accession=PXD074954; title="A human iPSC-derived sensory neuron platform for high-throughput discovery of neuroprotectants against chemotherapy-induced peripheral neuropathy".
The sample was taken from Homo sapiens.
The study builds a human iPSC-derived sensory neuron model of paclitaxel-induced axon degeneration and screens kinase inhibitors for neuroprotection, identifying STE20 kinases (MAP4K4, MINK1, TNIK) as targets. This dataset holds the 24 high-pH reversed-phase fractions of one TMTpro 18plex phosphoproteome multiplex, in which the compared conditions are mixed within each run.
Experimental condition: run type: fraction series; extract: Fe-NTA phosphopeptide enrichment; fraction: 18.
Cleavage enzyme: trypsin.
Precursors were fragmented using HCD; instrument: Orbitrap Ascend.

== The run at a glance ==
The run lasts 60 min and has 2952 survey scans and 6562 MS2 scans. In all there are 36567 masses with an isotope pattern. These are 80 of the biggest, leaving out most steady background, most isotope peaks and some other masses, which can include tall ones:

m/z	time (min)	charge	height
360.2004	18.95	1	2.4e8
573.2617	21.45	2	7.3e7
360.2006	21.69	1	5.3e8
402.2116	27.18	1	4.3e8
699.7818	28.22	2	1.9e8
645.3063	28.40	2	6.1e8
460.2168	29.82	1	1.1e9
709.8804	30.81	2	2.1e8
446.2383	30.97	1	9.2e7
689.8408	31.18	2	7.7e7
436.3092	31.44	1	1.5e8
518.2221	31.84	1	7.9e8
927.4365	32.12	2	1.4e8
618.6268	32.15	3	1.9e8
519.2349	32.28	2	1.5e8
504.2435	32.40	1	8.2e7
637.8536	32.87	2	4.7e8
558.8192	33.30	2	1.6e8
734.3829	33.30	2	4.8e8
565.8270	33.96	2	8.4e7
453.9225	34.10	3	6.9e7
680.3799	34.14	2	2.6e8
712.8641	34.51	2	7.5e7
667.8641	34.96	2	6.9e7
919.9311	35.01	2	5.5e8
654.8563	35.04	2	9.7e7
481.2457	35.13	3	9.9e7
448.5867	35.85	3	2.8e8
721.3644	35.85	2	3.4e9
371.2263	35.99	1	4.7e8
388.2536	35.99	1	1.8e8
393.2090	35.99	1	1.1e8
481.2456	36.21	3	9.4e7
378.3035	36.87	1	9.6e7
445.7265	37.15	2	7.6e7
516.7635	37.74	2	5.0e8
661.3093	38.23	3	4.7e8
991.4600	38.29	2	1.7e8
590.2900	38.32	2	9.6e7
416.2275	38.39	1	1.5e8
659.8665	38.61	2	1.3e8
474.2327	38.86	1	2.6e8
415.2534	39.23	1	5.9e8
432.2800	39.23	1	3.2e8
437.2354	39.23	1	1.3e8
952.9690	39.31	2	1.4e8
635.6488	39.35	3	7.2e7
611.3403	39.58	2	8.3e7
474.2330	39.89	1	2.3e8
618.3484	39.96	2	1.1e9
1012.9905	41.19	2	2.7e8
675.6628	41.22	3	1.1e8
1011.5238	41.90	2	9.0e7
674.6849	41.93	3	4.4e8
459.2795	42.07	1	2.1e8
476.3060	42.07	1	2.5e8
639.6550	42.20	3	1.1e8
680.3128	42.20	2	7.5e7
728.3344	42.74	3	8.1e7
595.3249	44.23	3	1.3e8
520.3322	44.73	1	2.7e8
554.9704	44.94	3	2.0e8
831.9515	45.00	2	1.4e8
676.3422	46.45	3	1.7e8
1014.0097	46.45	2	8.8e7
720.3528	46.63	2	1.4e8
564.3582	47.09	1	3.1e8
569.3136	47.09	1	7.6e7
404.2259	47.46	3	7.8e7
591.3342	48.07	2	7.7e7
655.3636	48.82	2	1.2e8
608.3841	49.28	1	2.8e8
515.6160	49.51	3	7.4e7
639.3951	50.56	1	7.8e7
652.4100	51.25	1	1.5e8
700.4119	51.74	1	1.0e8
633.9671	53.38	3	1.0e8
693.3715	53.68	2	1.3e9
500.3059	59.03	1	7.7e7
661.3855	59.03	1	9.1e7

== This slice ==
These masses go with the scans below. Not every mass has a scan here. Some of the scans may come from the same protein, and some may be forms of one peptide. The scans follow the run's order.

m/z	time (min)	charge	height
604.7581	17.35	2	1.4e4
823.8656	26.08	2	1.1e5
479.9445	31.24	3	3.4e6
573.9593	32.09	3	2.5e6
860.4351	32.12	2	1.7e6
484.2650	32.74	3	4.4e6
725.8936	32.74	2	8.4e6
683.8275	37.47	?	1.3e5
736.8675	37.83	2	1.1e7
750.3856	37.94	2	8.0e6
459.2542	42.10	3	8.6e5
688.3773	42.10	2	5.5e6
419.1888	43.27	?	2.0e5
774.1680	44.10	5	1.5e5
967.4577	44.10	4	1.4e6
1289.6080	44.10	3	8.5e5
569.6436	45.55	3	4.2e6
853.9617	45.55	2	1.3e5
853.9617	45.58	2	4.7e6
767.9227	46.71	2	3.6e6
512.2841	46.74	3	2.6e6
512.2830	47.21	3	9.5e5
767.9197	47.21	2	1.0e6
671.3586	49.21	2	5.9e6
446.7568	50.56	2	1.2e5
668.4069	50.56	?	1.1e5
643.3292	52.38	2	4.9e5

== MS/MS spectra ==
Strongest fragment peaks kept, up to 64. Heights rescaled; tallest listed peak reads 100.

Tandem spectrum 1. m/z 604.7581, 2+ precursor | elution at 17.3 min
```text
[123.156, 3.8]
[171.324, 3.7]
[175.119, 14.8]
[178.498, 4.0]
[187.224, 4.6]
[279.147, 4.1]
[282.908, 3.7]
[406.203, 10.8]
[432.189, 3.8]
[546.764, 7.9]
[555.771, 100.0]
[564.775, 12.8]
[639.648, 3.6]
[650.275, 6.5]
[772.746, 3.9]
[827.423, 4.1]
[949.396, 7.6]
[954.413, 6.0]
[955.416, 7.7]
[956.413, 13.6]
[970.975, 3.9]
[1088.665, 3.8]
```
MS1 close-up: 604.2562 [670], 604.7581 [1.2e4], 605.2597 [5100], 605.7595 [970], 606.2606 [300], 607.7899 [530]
ID: unidentified

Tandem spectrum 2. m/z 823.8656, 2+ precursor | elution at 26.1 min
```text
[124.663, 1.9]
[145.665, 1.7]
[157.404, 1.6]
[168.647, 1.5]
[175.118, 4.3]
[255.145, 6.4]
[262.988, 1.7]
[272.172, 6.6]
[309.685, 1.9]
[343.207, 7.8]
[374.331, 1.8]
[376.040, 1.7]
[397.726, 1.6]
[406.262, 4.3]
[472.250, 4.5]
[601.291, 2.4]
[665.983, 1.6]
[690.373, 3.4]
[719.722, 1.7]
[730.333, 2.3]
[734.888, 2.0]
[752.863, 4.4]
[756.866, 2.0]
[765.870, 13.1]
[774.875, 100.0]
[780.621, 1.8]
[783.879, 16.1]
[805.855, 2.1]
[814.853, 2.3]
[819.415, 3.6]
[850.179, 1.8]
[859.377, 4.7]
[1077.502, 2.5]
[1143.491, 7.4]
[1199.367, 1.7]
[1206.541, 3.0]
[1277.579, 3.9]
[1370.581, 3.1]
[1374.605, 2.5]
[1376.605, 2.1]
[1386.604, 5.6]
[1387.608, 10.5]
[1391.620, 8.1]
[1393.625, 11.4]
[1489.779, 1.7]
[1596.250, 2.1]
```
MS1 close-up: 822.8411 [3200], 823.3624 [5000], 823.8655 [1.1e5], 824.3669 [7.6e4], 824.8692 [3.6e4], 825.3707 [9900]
ID: (tmtpro)-TSQS(ph)EEEEAPR
Est. probability: 0.75
Other possibilities: (tmtpro)-TS(ph)QSEEEEAPR - 0.25
Too few site-determining ions to place the modification firmly.
Peak assignments (best match):
- y1, 175.12
- y2-NH3, 255.15
- y2, 272.17
- y3, 343.21
- b1, 406.26
- y4, 472.25
- y5, 601.29
- b4-H3PO4, 690.37
- y6, 730.33
- precursor-H3PO4++, 774.88
- precursor-H2O++, 814.85
- b5-H3PO4, 819.42
- y7, 859.38
- b7-H3PO4, 1077.50
- y10-H3PO4, 1143.49
- b8-H3PO4, 1206.54
- b9-H3PO4, 1277.58

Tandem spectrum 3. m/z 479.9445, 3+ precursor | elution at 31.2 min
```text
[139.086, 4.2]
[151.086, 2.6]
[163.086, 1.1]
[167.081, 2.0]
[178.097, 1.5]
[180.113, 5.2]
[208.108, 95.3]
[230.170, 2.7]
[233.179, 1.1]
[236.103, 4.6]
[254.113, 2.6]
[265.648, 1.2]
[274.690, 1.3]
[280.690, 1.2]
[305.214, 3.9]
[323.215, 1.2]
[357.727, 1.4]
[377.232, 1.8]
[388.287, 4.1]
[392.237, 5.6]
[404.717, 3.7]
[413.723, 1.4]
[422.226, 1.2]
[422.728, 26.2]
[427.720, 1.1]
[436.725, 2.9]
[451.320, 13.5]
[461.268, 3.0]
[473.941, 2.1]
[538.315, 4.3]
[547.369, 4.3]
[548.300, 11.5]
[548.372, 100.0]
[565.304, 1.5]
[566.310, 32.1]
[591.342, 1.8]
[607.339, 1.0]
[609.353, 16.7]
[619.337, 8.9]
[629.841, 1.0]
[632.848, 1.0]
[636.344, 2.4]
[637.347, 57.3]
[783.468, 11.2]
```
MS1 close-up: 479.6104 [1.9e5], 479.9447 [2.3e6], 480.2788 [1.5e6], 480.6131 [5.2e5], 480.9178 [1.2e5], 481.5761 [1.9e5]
ID: not identified

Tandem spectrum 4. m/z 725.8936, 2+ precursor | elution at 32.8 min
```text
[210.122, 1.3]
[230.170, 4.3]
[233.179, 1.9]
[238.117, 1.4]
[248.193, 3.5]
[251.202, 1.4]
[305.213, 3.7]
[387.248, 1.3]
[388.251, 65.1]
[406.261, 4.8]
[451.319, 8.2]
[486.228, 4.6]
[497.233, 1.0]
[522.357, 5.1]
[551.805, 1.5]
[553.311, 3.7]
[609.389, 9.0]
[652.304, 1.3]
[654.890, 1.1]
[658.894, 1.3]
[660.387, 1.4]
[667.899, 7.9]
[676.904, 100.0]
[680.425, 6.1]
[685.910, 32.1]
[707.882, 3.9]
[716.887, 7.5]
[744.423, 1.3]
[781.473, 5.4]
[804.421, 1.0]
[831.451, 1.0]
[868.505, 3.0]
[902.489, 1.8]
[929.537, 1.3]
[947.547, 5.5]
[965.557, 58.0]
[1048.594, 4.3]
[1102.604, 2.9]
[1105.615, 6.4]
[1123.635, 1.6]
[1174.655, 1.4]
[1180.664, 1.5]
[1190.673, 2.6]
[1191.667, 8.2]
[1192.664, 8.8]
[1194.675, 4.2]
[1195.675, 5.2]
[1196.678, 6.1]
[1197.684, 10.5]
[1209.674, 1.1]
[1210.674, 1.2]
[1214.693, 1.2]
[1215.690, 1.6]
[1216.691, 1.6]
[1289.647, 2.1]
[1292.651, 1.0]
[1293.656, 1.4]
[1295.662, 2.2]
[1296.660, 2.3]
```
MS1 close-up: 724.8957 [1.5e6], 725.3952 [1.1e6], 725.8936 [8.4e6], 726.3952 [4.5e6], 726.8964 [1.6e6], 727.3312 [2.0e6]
ID: (tmtpro)-T(ph)PSTASAK(tmtpro)
Est. probability: 0.99
Peak assignments:
- intact tag, 305.21
- y1, 451.32
- b1, 486.23
- y2, 522.36
- y3, 609.39
- b3-H2O, 652.30
- precursor-H3PO4++, 676.90
- y4, 680.43
- precursor-H2O++, 716.89
- b5-H3PO4, 744.42
- y5, 781.47
- b6-H3PO4, 831.45
- y6, 868.51
- b7-H3PO4, 902.49
- y7-H2O, 947.55
- y7, 965.56

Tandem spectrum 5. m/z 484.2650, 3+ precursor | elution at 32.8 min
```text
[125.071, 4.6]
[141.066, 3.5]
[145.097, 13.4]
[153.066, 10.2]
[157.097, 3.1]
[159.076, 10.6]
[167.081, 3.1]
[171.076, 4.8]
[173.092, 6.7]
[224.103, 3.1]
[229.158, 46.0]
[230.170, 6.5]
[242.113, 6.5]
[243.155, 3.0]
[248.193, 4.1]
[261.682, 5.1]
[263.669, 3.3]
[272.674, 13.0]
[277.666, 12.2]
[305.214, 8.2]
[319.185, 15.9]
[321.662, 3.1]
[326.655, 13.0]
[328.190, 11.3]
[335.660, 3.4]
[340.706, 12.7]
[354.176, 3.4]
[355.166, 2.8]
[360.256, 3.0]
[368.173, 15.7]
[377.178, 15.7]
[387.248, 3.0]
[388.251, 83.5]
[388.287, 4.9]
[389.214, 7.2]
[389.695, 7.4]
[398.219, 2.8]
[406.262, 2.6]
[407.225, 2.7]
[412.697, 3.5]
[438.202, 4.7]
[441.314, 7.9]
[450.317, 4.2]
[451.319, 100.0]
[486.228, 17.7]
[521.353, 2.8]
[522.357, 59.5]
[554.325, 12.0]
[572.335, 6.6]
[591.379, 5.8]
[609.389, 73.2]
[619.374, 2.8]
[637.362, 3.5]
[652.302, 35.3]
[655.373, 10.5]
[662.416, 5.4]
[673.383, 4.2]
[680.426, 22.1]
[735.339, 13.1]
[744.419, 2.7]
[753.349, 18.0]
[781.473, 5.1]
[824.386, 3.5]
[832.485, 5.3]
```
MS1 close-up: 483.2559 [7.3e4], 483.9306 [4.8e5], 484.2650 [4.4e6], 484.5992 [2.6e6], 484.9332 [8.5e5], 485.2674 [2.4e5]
The same neutral mass as scan 4, at another charge and at about the same time. Shared peaks include that scan's b1, y1, y2, y3, y4 and y5.
ID: (tmtpro)-T(ph)PSTASAK(tmtpro)
Est. probability: 0.99
Peak assignments:
- int AS-H2O, 141.07
- int TA-CO, 145.10
- int AS, 159.08
- int TA, 173.09
- y2++, 261.68
- intact tag, 305.21
- y1, 451.32
- b1, 486.23
- y2, 522.36
- b3-H3PO4, 572.34
- y3-H2O, 591.38
- y3, 609.39
- b3-H2O, 652.30
- y4-H2O, 662.42
- b4-H3PO4, 673.38
- y4, 680.43
- b5-H3PO4, 744.42
- b4-H2O, 753.35
- y5, 781.47
- b5-H2O, 824.39

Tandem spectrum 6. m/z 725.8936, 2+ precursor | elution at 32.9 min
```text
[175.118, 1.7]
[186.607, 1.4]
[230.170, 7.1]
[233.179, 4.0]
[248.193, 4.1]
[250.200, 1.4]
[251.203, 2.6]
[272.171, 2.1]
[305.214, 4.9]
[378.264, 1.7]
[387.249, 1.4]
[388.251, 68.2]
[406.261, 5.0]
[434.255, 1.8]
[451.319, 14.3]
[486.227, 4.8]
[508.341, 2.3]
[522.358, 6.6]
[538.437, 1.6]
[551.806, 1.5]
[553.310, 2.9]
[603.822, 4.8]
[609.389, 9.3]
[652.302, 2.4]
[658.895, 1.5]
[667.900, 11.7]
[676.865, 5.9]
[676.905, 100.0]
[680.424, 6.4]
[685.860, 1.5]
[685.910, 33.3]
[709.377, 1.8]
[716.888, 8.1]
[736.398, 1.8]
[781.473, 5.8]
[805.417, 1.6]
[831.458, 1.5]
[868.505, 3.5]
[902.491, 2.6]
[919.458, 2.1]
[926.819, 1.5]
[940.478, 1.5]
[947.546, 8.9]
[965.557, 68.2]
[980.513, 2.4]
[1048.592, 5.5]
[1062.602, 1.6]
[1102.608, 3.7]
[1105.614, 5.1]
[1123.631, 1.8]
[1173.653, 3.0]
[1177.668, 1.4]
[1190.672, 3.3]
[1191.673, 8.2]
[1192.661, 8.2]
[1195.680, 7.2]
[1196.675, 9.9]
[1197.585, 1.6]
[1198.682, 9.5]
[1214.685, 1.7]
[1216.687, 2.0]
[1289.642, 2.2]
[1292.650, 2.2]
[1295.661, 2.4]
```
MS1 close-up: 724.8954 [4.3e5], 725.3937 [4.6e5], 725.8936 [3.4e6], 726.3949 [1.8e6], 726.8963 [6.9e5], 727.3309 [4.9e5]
The same precursor as scan 4 and at about the same time. The peaks in common include that scan's b1, y1, y2, y3, y4, y5, y6 and y7.
ID: (tmtpro)-T(ph)PSTASAK(tmtpro)
Est. probability: 0.99
Peak assignments:
- intact tag, 305.21
- y1, 451.32
- b1, 486.23
- y2, 522.36
- y3, 609.39
- b3-H2O, 652.30
- precursor-H3PO4++, 676.91
- y4, 680.42
- precursor-H2O++, 716.89
- y5, 781.47
- b6-H3PO4, 831.46
- y6, 868.51
- b7-H3PO4, 902.49
- y7-H2O, 947.55
- y7, 965.56

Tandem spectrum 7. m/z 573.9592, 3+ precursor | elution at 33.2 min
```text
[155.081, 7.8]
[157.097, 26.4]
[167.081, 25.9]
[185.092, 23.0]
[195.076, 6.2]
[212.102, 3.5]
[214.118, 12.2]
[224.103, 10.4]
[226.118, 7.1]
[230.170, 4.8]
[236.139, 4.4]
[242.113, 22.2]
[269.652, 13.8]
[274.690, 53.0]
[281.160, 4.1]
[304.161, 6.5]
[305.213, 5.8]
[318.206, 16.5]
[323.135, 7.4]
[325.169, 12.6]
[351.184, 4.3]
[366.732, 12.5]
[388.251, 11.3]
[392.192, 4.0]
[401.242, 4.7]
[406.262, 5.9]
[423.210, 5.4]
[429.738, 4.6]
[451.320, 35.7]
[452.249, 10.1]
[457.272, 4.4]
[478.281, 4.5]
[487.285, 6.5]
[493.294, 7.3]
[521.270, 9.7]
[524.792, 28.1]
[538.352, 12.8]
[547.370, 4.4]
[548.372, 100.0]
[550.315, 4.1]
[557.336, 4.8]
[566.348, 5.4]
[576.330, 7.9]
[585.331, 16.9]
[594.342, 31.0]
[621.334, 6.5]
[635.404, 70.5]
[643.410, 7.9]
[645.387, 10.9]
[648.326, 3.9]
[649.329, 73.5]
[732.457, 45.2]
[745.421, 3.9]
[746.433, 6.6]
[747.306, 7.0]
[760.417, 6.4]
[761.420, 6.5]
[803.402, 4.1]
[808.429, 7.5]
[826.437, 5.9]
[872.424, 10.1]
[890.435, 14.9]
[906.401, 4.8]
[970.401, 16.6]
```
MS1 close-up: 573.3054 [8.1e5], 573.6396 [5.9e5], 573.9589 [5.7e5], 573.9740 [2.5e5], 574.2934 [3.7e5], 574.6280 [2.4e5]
ID: (tmtpro)-M(ox)S(ph)QPGSPSPK(tmtpro)
Est. probability: 0.99
Peak assignments:
- int PG, 155.08
- int SP-CO, 157.10
- int SP-H2O, 167.08
- int SP, 185.09
- int PGS-H2O, 224.10
- int QP, 226.12
- int PGS, 242.11
- y2++, 274.69
- intact tag, 305.21
- y3++, 318.21
- y4++, 366.73
- y5-H2O++, 401.24
- y1, 451.32
- b1, 452.25
- y7-H2O++, 478.28
- y7++, 487.29
- b2-H3PO4, 521.27
- y2, 548.37
- y3, 635.40
- b3-H3PO4, 649.33
- y4, 732.46
- b3, 747.31
- b5-H3PO4, 803.40
- b6-H3PO4, 890.44
- b6-H2O, 970.40

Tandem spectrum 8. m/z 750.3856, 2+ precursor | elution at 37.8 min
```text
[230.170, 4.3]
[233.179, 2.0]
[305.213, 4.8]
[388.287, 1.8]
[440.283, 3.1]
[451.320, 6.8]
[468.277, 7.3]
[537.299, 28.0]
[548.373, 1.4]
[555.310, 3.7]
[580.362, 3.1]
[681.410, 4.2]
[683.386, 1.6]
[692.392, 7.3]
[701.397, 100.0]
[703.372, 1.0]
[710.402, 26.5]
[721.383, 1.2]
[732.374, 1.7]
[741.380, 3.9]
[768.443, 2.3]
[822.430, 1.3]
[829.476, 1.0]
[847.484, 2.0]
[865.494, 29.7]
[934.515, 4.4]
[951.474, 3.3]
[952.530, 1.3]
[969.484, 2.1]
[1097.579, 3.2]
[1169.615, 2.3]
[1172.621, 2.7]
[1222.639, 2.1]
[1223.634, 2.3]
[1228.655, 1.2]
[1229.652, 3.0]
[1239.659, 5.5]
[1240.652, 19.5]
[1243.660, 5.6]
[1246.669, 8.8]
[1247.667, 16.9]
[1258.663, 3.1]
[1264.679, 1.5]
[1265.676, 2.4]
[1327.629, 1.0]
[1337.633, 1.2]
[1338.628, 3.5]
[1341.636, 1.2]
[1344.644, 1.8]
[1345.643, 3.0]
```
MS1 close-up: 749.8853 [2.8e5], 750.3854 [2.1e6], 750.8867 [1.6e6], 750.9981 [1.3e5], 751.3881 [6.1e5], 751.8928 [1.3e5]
ID: (tmtpro)-YS(ph)PSTEK(tmtpro)
Est. probability: 0.99
Peak assignments:
- intact tag, 305.21
- a1, 440.28
- y1, 451.32
- b1, 468.28
- b2-H3PO4, 537.30
- y2, 580.36
- y3, 681.41
- precursor-H3PO4++, 701.40
- b4-H3PO4, 721.38
- precursor-H2O++, 741.38
- y4, 768.44
- b5-H3PO4, 822.43
- y5-H2O, 847.48
- y5, 865.49
- y6-H3PO4, 934.52
- b6-H3PO4, 951.47

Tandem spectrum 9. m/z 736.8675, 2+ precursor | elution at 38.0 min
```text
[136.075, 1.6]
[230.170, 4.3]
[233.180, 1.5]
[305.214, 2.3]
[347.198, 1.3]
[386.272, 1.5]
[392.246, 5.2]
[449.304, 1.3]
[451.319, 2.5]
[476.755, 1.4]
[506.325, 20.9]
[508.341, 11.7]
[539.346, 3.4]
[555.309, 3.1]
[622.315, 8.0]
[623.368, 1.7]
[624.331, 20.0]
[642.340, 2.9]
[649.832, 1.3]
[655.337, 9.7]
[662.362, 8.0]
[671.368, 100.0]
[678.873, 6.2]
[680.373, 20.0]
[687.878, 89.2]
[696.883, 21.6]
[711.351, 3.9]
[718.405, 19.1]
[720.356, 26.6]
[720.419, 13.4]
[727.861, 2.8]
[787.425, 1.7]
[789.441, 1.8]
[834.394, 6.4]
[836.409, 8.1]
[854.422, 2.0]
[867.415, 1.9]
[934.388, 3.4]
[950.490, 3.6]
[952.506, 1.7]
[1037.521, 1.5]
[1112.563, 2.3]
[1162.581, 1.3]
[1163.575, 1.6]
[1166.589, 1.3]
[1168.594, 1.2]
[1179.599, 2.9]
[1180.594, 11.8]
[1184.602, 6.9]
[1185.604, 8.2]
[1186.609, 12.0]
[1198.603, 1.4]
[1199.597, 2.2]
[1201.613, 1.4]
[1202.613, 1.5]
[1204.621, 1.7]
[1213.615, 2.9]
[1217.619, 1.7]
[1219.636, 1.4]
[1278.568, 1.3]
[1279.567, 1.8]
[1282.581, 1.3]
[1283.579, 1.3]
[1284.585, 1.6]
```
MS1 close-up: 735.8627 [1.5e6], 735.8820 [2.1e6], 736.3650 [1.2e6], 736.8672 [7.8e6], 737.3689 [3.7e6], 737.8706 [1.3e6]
ID: (tmtpro)-SGYT(ph)GDGK(tmtpro)
Est. probability: 0.85
Other possibilities: (tmtpro)-SGY(ph)TGDGK(tmtpro) - 0.10
Too few site-determining ions to place the modification firmly.
Peak assignments (best match):
- immonium Y, 136.08
- intact tag, 305.21
- b1, 392.25
- y1, 451.32
- y2, 508.34
- y3, 623.37
- precursor-H3PO4++, 687.88
- precursor-H2O++, 727.86
- b6-H3PO4, 867.42

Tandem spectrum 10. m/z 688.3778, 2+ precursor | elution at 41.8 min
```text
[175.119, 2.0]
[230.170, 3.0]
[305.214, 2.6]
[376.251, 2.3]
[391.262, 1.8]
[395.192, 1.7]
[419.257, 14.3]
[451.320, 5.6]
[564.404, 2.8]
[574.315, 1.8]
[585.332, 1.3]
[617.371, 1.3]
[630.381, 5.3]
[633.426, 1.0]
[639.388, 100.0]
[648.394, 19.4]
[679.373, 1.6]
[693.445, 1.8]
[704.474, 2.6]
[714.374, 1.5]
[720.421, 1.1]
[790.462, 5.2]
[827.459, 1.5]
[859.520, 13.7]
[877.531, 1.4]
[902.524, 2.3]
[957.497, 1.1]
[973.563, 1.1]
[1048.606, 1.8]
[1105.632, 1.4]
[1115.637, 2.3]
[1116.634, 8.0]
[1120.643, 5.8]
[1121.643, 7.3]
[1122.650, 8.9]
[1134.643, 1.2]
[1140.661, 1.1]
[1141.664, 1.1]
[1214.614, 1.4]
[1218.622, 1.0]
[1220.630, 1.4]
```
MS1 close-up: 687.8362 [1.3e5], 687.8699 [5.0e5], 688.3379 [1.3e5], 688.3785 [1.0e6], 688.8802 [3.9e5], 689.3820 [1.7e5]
ID: (tmtpro)-GGS(ph)PEIK(tmtpro)
Est. probability: 0.90
Peak assignments:
- intact tag, 305.21
- a2, 391.26
- b2, 419.26
- y1, 451.32
- y2, 564.40
- b4-H3PO4, 585.33
- precursor-H3PO4++, 639.39
- precursor-H2O++, 679.37
- y3, 693.45
- b5-H3PO4, 714.37
- b6-H3PO4, 827.46
- y5-H3PO4, 859.52
- y5, 957.50

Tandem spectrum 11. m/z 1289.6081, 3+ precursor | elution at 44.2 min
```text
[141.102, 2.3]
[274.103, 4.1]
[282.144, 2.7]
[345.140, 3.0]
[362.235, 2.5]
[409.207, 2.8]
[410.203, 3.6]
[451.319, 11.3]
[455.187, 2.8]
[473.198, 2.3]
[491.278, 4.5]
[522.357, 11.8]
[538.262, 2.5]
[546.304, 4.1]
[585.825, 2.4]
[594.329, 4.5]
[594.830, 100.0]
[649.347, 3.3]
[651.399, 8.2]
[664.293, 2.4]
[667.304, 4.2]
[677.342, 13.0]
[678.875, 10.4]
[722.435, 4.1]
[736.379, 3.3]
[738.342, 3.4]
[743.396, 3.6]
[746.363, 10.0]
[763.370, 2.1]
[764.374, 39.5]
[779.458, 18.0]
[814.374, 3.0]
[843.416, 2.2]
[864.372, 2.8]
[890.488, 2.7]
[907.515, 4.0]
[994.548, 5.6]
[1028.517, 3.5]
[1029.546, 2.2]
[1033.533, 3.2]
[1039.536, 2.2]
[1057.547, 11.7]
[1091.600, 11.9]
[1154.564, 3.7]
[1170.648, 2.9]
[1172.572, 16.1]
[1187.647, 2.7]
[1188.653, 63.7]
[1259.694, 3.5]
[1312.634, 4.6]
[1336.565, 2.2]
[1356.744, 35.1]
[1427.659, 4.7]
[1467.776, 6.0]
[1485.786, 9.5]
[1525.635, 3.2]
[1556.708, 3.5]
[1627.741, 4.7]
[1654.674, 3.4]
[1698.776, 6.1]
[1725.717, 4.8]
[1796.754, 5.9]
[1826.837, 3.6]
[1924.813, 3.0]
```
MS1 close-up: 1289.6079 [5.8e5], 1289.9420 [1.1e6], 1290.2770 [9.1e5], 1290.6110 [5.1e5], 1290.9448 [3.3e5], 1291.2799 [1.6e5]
ID: (tmtpro)-GEGESPPVN(deam)GT(ph)DEAAGATGDAIEPAPPSQGAEAK(tmtpro)
Est. probability: 0.90
Peak assignments:
- int GES, 274.10
- int SPP, 282.14
- int ATGD, 345.14
- b1, 362.24
- int PPVN(deam), 409.21
- int PPSQ, 410.20
- y1, 451.32
- b2, 491.28
- y2, 522.36
- int PPSQGA, 538.26
- y8++, 546.30
- y9-H2O++, 585.83
- y9++, 594.83
- a4, 649.35
- y3, 651.40
- b4, 677.34
- y11++, 678.88
- y4, 722.44
- a5, 736.38
- y12++, 743.40
- b5-H2O, 746.36
- b5, 764.37
- y5, 779.46
- b6-H2O, 843.42
- y6-NH3, 890.49
- y6, 907.52
- y7, 994.55
- a8, 1029.55
- b8-H2O, 1039.54
- b8, 1057.55
- y8, 1091.60
- b9-H2O, 1154.56
- y9-H2O, 1170.65
- b9, 1172.57
- y9, 1188.65
- y10, 1259.69
- b11-H3PO4, 1312.63
- y11, 1356.74
- b12-H3PO4, 1427.66
- y12-H2O, 1467.78
- y12, 1485.79
- b12, 1525.64
- b13-H3PO4, 1556.71
- b14-H3PO4, 1627.74
- b13, 1654.67
- b15-H3PO4, 1698.78
- b14, 1725.72
- b15, 1796.75
- b17-H3PO4, 1826.84
- b17, 1924.81

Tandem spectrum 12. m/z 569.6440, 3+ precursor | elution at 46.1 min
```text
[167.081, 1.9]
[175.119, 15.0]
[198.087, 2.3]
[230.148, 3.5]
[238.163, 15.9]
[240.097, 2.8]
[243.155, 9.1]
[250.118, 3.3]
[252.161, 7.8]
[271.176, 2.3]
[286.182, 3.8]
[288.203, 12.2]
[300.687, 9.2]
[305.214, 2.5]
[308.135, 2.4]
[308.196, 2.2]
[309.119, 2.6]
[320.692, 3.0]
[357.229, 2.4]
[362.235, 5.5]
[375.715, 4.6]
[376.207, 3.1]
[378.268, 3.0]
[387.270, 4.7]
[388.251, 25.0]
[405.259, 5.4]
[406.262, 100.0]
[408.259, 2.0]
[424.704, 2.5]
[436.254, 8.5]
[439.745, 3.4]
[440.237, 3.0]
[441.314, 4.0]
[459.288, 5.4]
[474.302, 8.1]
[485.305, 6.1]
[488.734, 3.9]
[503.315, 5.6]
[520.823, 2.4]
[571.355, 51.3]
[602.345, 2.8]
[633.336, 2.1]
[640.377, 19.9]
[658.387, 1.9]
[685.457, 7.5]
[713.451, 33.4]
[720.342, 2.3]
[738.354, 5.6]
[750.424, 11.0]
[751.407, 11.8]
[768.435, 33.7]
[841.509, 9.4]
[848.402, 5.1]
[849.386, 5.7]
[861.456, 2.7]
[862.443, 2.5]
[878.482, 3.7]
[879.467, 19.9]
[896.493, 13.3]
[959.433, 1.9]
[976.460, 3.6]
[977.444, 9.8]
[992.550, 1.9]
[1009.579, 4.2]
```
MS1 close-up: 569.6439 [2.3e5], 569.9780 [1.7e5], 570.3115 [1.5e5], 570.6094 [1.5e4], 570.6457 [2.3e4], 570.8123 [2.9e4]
ID: (tmtpro)-TPPLQQS(ph)PSVIR
Est. probability: 0.99
Peak assignments:
- y1, 175.12
- y2-NH3, 271.18
- y5++, 286.18
- y2, 288.20
- intact tag, 305.21
- int PPL, 308.20
- y6-H3PO4++, 320.69
- a1, 378.27
- y3, 387.27
- b1, 406.26
- y7-H2O++, 424.70
- int PPLQ, 436.25
- y4, 474.30
- b2-H2O, 485.31
- y8-H2O++, 488.73
- b2, 503.32
- y5, 571.36
- y11-H3PO4++, 602.35
- y6-H3PO4, 640.38
- a4, 685.46
- b4, 713.45
- y6-H2O, 720.34
- y6, 738.35
- y7-H3PO4, 768.44
- b5, 841.51
- y7-H2O, 848.40
- y7-NH3, 849.39
- y8-H3PO4, 896.49
- y8-H2O, 976.46
- y8-NH3, 977.44
- y9-H3PO4, 1009.58

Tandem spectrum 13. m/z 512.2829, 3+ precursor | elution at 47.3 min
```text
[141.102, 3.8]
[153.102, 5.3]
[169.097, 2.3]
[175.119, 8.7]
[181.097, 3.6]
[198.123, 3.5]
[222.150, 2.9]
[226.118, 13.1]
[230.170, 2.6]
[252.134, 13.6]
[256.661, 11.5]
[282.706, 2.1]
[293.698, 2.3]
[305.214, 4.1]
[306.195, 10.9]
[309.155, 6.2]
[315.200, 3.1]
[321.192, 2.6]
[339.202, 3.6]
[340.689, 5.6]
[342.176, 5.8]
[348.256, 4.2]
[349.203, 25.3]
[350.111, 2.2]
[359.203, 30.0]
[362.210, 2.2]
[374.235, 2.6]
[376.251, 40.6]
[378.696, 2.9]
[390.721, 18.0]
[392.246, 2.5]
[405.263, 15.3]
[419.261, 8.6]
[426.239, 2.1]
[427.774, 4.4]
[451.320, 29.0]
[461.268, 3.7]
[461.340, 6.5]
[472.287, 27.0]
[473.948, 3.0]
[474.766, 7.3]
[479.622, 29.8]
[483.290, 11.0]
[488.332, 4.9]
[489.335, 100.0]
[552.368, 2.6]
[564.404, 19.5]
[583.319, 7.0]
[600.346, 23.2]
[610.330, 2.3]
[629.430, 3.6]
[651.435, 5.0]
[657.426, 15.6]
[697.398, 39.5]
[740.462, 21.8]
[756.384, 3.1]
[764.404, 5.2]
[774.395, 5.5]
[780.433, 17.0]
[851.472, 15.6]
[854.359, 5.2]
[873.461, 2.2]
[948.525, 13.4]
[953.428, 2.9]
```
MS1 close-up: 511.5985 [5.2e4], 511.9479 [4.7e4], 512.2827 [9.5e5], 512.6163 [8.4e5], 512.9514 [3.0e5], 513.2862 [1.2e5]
ID: (tmtpro)-ALPAT(ph)PQLPSR
Est. probability: 0.99
Peak assignments:
- int PA-CO, 141.10
- int PA, 169.10
- y1, 175.12
- int PQ-CO, 198.12
- int PQ, 226.12
- intact tag, 305.21
- int PQL, 339.20
- y6-NH3++, 340.69
- y3-NH3, 342.18
- a1, 348.26
- y6++, 349.20
- int PAT(ph), 350.11
- y3, 359.20
- b1, 376.25
- y7-H3PO4++, 390.72
- y8-H3PO4++, 426.24
- a2, 461.34
- y4, 472.29
- y9-H3PO4++, 474.77
- precursor-H3PO4+++, 479.62
- b2, 489.34
- y5-NH3, 583.32
- y5, 600.35
- a4, 629.43
- b4, 657.43
- y6, 697.40
- b5-H3PO4, 740.46
- y7-H3PO4, 780.43
- y8-H3PO4, 851.47
- y9-H3PO4, 948.53

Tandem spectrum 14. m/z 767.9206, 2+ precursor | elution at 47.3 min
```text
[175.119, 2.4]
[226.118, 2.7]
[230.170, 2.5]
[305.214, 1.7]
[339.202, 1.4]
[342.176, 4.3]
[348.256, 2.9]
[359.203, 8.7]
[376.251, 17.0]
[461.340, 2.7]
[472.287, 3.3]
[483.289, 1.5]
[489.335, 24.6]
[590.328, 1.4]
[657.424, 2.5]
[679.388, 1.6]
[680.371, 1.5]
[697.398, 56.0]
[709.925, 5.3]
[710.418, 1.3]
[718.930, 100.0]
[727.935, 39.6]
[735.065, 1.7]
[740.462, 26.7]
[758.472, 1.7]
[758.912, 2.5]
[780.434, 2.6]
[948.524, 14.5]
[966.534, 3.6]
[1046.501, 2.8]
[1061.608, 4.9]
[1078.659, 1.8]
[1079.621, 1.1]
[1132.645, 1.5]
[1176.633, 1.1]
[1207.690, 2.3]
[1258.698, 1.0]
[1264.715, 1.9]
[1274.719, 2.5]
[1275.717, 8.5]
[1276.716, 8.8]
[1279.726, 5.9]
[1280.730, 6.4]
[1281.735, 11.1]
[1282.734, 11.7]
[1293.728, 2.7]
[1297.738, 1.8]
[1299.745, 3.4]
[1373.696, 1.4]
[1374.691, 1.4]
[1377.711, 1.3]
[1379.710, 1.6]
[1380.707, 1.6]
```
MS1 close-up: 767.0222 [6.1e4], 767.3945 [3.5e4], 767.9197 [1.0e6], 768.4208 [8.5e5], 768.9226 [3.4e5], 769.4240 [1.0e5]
The same neutral mass as scan 13, in a different charge state and at about the same time. Shared peaks include scan 13's b1, b2, b4, y1, y3, y4 and y6.
ID: (tmtpro)-ALPAT(ph)PQLPSR
Est. probability: 0.99
Peak assignments:
- y1, 175.12
- int PQ, 226.12
- intact tag, 305.21
- int PQL, 339.20
- y3-NH3, 342.18
- a1, 348.26
- y3, 359.20
- b1, 376.25
- a2, 461.34
- y4, 472.29
- b2, 489.34
- b4, 657.42
- y6-H2O, 679.39
- y6-NH3, 680.37
- y6, 697.40
- precursor-H3PO4++, 718.93
- b5-H3PO4, 740.46
- precursor-H2O++, 758.91
- y7-H3PO4, 780.43
- y9-H3PO4, 948.52
- y9, 1046.50
- y10-H3PO4, 1061.61
- b8-H3PO4, 1078.66
- b8, 1176.63

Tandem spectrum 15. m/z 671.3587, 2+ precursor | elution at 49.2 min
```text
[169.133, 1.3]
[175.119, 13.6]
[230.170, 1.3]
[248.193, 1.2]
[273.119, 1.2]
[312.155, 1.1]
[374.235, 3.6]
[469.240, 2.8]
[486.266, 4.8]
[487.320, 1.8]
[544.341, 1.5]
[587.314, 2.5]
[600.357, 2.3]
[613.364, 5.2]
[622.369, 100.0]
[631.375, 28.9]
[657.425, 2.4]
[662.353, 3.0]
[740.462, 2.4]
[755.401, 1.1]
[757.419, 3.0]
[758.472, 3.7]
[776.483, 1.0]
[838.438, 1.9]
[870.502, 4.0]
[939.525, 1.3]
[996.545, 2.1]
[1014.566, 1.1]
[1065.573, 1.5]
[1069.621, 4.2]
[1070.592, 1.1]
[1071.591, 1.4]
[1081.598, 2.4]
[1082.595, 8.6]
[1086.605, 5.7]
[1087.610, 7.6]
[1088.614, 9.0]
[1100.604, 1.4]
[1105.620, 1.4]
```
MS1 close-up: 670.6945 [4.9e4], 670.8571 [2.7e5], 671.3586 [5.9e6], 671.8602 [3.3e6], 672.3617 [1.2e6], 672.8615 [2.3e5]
ID: (tmtpro)-S(ph)LGLTPVDR
Est. probability: 0.99
Peak assignments:
- y1, 175.12
- y2-NH3, 273.12
- int PVD, 312.16
- y4-NH3, 469.24
- y4, 486.27
- b2-H3PO4, 487.32
- b3-H3PO4, 544.34
- y5, 587.31
- precursor-H3PO4++, 622.37
- b4-H3PO4, 657.43
- precursor-H2O++, 662.35
- b4, 755.40
- y7, 757.42
- b5-H3PO4, 758.47
- b5-H2O, 838.44
- y8, 870.50
- b8-H3PO4, 1069.62

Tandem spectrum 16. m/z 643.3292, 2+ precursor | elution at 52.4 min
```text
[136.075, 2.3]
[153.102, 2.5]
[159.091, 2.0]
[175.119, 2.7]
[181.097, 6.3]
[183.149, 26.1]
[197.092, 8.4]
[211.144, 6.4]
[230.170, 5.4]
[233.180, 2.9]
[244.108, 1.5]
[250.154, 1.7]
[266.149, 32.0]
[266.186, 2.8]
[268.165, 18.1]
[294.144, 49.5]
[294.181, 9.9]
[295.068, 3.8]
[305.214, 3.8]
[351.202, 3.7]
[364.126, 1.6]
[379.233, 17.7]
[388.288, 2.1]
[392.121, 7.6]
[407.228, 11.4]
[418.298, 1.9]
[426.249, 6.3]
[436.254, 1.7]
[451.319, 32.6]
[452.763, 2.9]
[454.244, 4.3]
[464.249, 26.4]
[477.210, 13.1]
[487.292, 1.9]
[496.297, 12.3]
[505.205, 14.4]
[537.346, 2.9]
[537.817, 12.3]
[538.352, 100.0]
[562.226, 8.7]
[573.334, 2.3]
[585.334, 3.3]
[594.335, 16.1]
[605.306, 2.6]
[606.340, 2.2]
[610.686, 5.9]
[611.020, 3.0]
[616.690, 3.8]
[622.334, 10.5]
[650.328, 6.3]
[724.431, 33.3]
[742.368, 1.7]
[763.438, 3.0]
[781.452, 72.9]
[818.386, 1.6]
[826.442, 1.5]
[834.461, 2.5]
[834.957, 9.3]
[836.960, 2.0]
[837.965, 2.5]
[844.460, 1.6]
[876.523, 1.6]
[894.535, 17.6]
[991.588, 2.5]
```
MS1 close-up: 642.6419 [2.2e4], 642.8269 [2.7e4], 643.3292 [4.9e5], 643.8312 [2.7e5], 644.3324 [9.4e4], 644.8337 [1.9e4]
ID: (ac)-AT(ph)PLGWSK(tmtpro)
Est. probability: 0.99
Peak assignments:
- immonium W, 159.09
- int PL-CO, 183.15
- b2-H3PO4, 197.09
- int PL, 211.14
- int GW, 244.11
- int PLG, 268.17
- b3-H3PO4, 294.14
- b2, 295.07
- intact tag, 305.21
- a3, 364.13
- b3, 392.12
- b4-H3PO4, 407.23
- y1, 451.32
- int PLGW, 454.24
- b5-H3PO4, 464.25
- a4, 477.21
- y6-H2O++, 487.29
- y6++, 496.30
- b4, 505.21
- y7-H3PO4++, 537.82
- y2, 538.35
- b5, 562.23
- precursor-H3PO4++, 594.34
- b6-H3PO4, 650.33
- y3, 724.43
- y4-H2O, 763.44
- y4, 781.45
- y5-H2O, 876.52
- y5, 894.54
- y6, 991.59

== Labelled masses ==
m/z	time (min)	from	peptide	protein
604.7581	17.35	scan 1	unassigned	-
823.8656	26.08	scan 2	(tmtpro)-TSQS(ph)EEEEAPR (site uncertain)	MICAL3
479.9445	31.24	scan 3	unassigned	-
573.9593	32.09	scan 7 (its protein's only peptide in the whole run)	(tmtpro)-M(ox)S(ph)QPGSPSPK(tmtpro)	CHD4 (rests on one peptide)
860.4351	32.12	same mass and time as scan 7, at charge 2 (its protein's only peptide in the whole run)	(tmtpro)-M(ox)S(ph)QPGSPSPK(tmtpro)	CHD4 (rests on one peptide)
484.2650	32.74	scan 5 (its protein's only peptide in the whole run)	(tmtpro)-T(ph)PSTASAK(tmtpro)	PCNX3 (rests on one peptide)
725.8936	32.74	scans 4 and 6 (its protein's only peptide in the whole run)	(tmtpro)-T(ph)PSTASAK(tmtpro)	PCNX3 (rests on one peptide)
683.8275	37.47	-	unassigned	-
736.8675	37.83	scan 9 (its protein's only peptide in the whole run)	(tmtpro)-SGYT(ph)GDGK(tmtpro) (site uncertain)	SCUBE3 (rests on one peptide)
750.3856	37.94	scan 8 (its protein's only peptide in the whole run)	(tmtpro)-YS(ph)PSTEK(tmtpro)	NRBF2 (rests on one peptide)
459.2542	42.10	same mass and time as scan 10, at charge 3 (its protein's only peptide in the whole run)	(tmtpro)-GGS(ph)PEIK(tmtpro)	MAST1 (or a close relative) (rests on one peptide)
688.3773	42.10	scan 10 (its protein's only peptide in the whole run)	(tmtpro)-GGS(ph)PEIK(tmtpro)	MAST1 (or a close relative) (rests on one peptide)
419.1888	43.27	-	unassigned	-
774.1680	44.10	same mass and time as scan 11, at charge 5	(tmtpro)-GEGESPPVN(deam)GT(ph)DEAAGATGDAIEPAPPSQGAEAK(tmtpro)	MARCKSL1
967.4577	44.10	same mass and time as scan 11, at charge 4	(tmtpro)-GEGESPPVN(deam)GT(ph)DEAAGATGDAIEPAPPSQGAEAK(tmtpro)	MARCKSL1
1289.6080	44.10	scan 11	(tmtpro)-GEGESPPVN(deam)GT(ph)DEAAGATGDAIEPAPPSQGAEAK(tmtpro)	MARCKSL1
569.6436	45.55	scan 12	(tmtpro)-TPPLQQS(ph)PSVIR	DENND5A
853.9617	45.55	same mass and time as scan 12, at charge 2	(tmtpro)-TPPLQQS(ph)PSVIR	DENND5A
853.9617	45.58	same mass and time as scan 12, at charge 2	(tmtpro)-TPPLQQS(ph)PSVIR	DENND5A
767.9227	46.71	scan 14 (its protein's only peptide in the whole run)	(tmtpro)-ALPAT(ph)PQLPSR	WIPF1 (rests on one peptide)
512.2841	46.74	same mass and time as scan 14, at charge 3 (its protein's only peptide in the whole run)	(tmtpro)-ALPAT(ph)PQLPSR	WIPF1 (rests on one peptide)
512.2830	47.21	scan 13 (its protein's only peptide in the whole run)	(tmtpro)-ALPAT(ph)PQLPSR	WIPF1 (rests on one peptide)
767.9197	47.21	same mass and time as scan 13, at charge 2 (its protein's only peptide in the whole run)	(tmtpro)-ALPAT(ph)PQLPSR	WIPF1 (rests on one peptide)
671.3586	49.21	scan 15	(tmtpro)-S(ph)LGLTPVDR	MICAL3
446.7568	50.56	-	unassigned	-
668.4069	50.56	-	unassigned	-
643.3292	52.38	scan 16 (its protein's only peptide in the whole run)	(ac)-AT(ph)PLGWSK(tmtpro)	SPATA24 (rests on one peptide)

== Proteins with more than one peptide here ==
- Scans 2 and 15: 2 peptides of [F-actin]-monooxygenase MICAL3 (MICAL3, Q7RTP6). These scans cover residues 684-694 and 1337-1345 of its 2002 residues.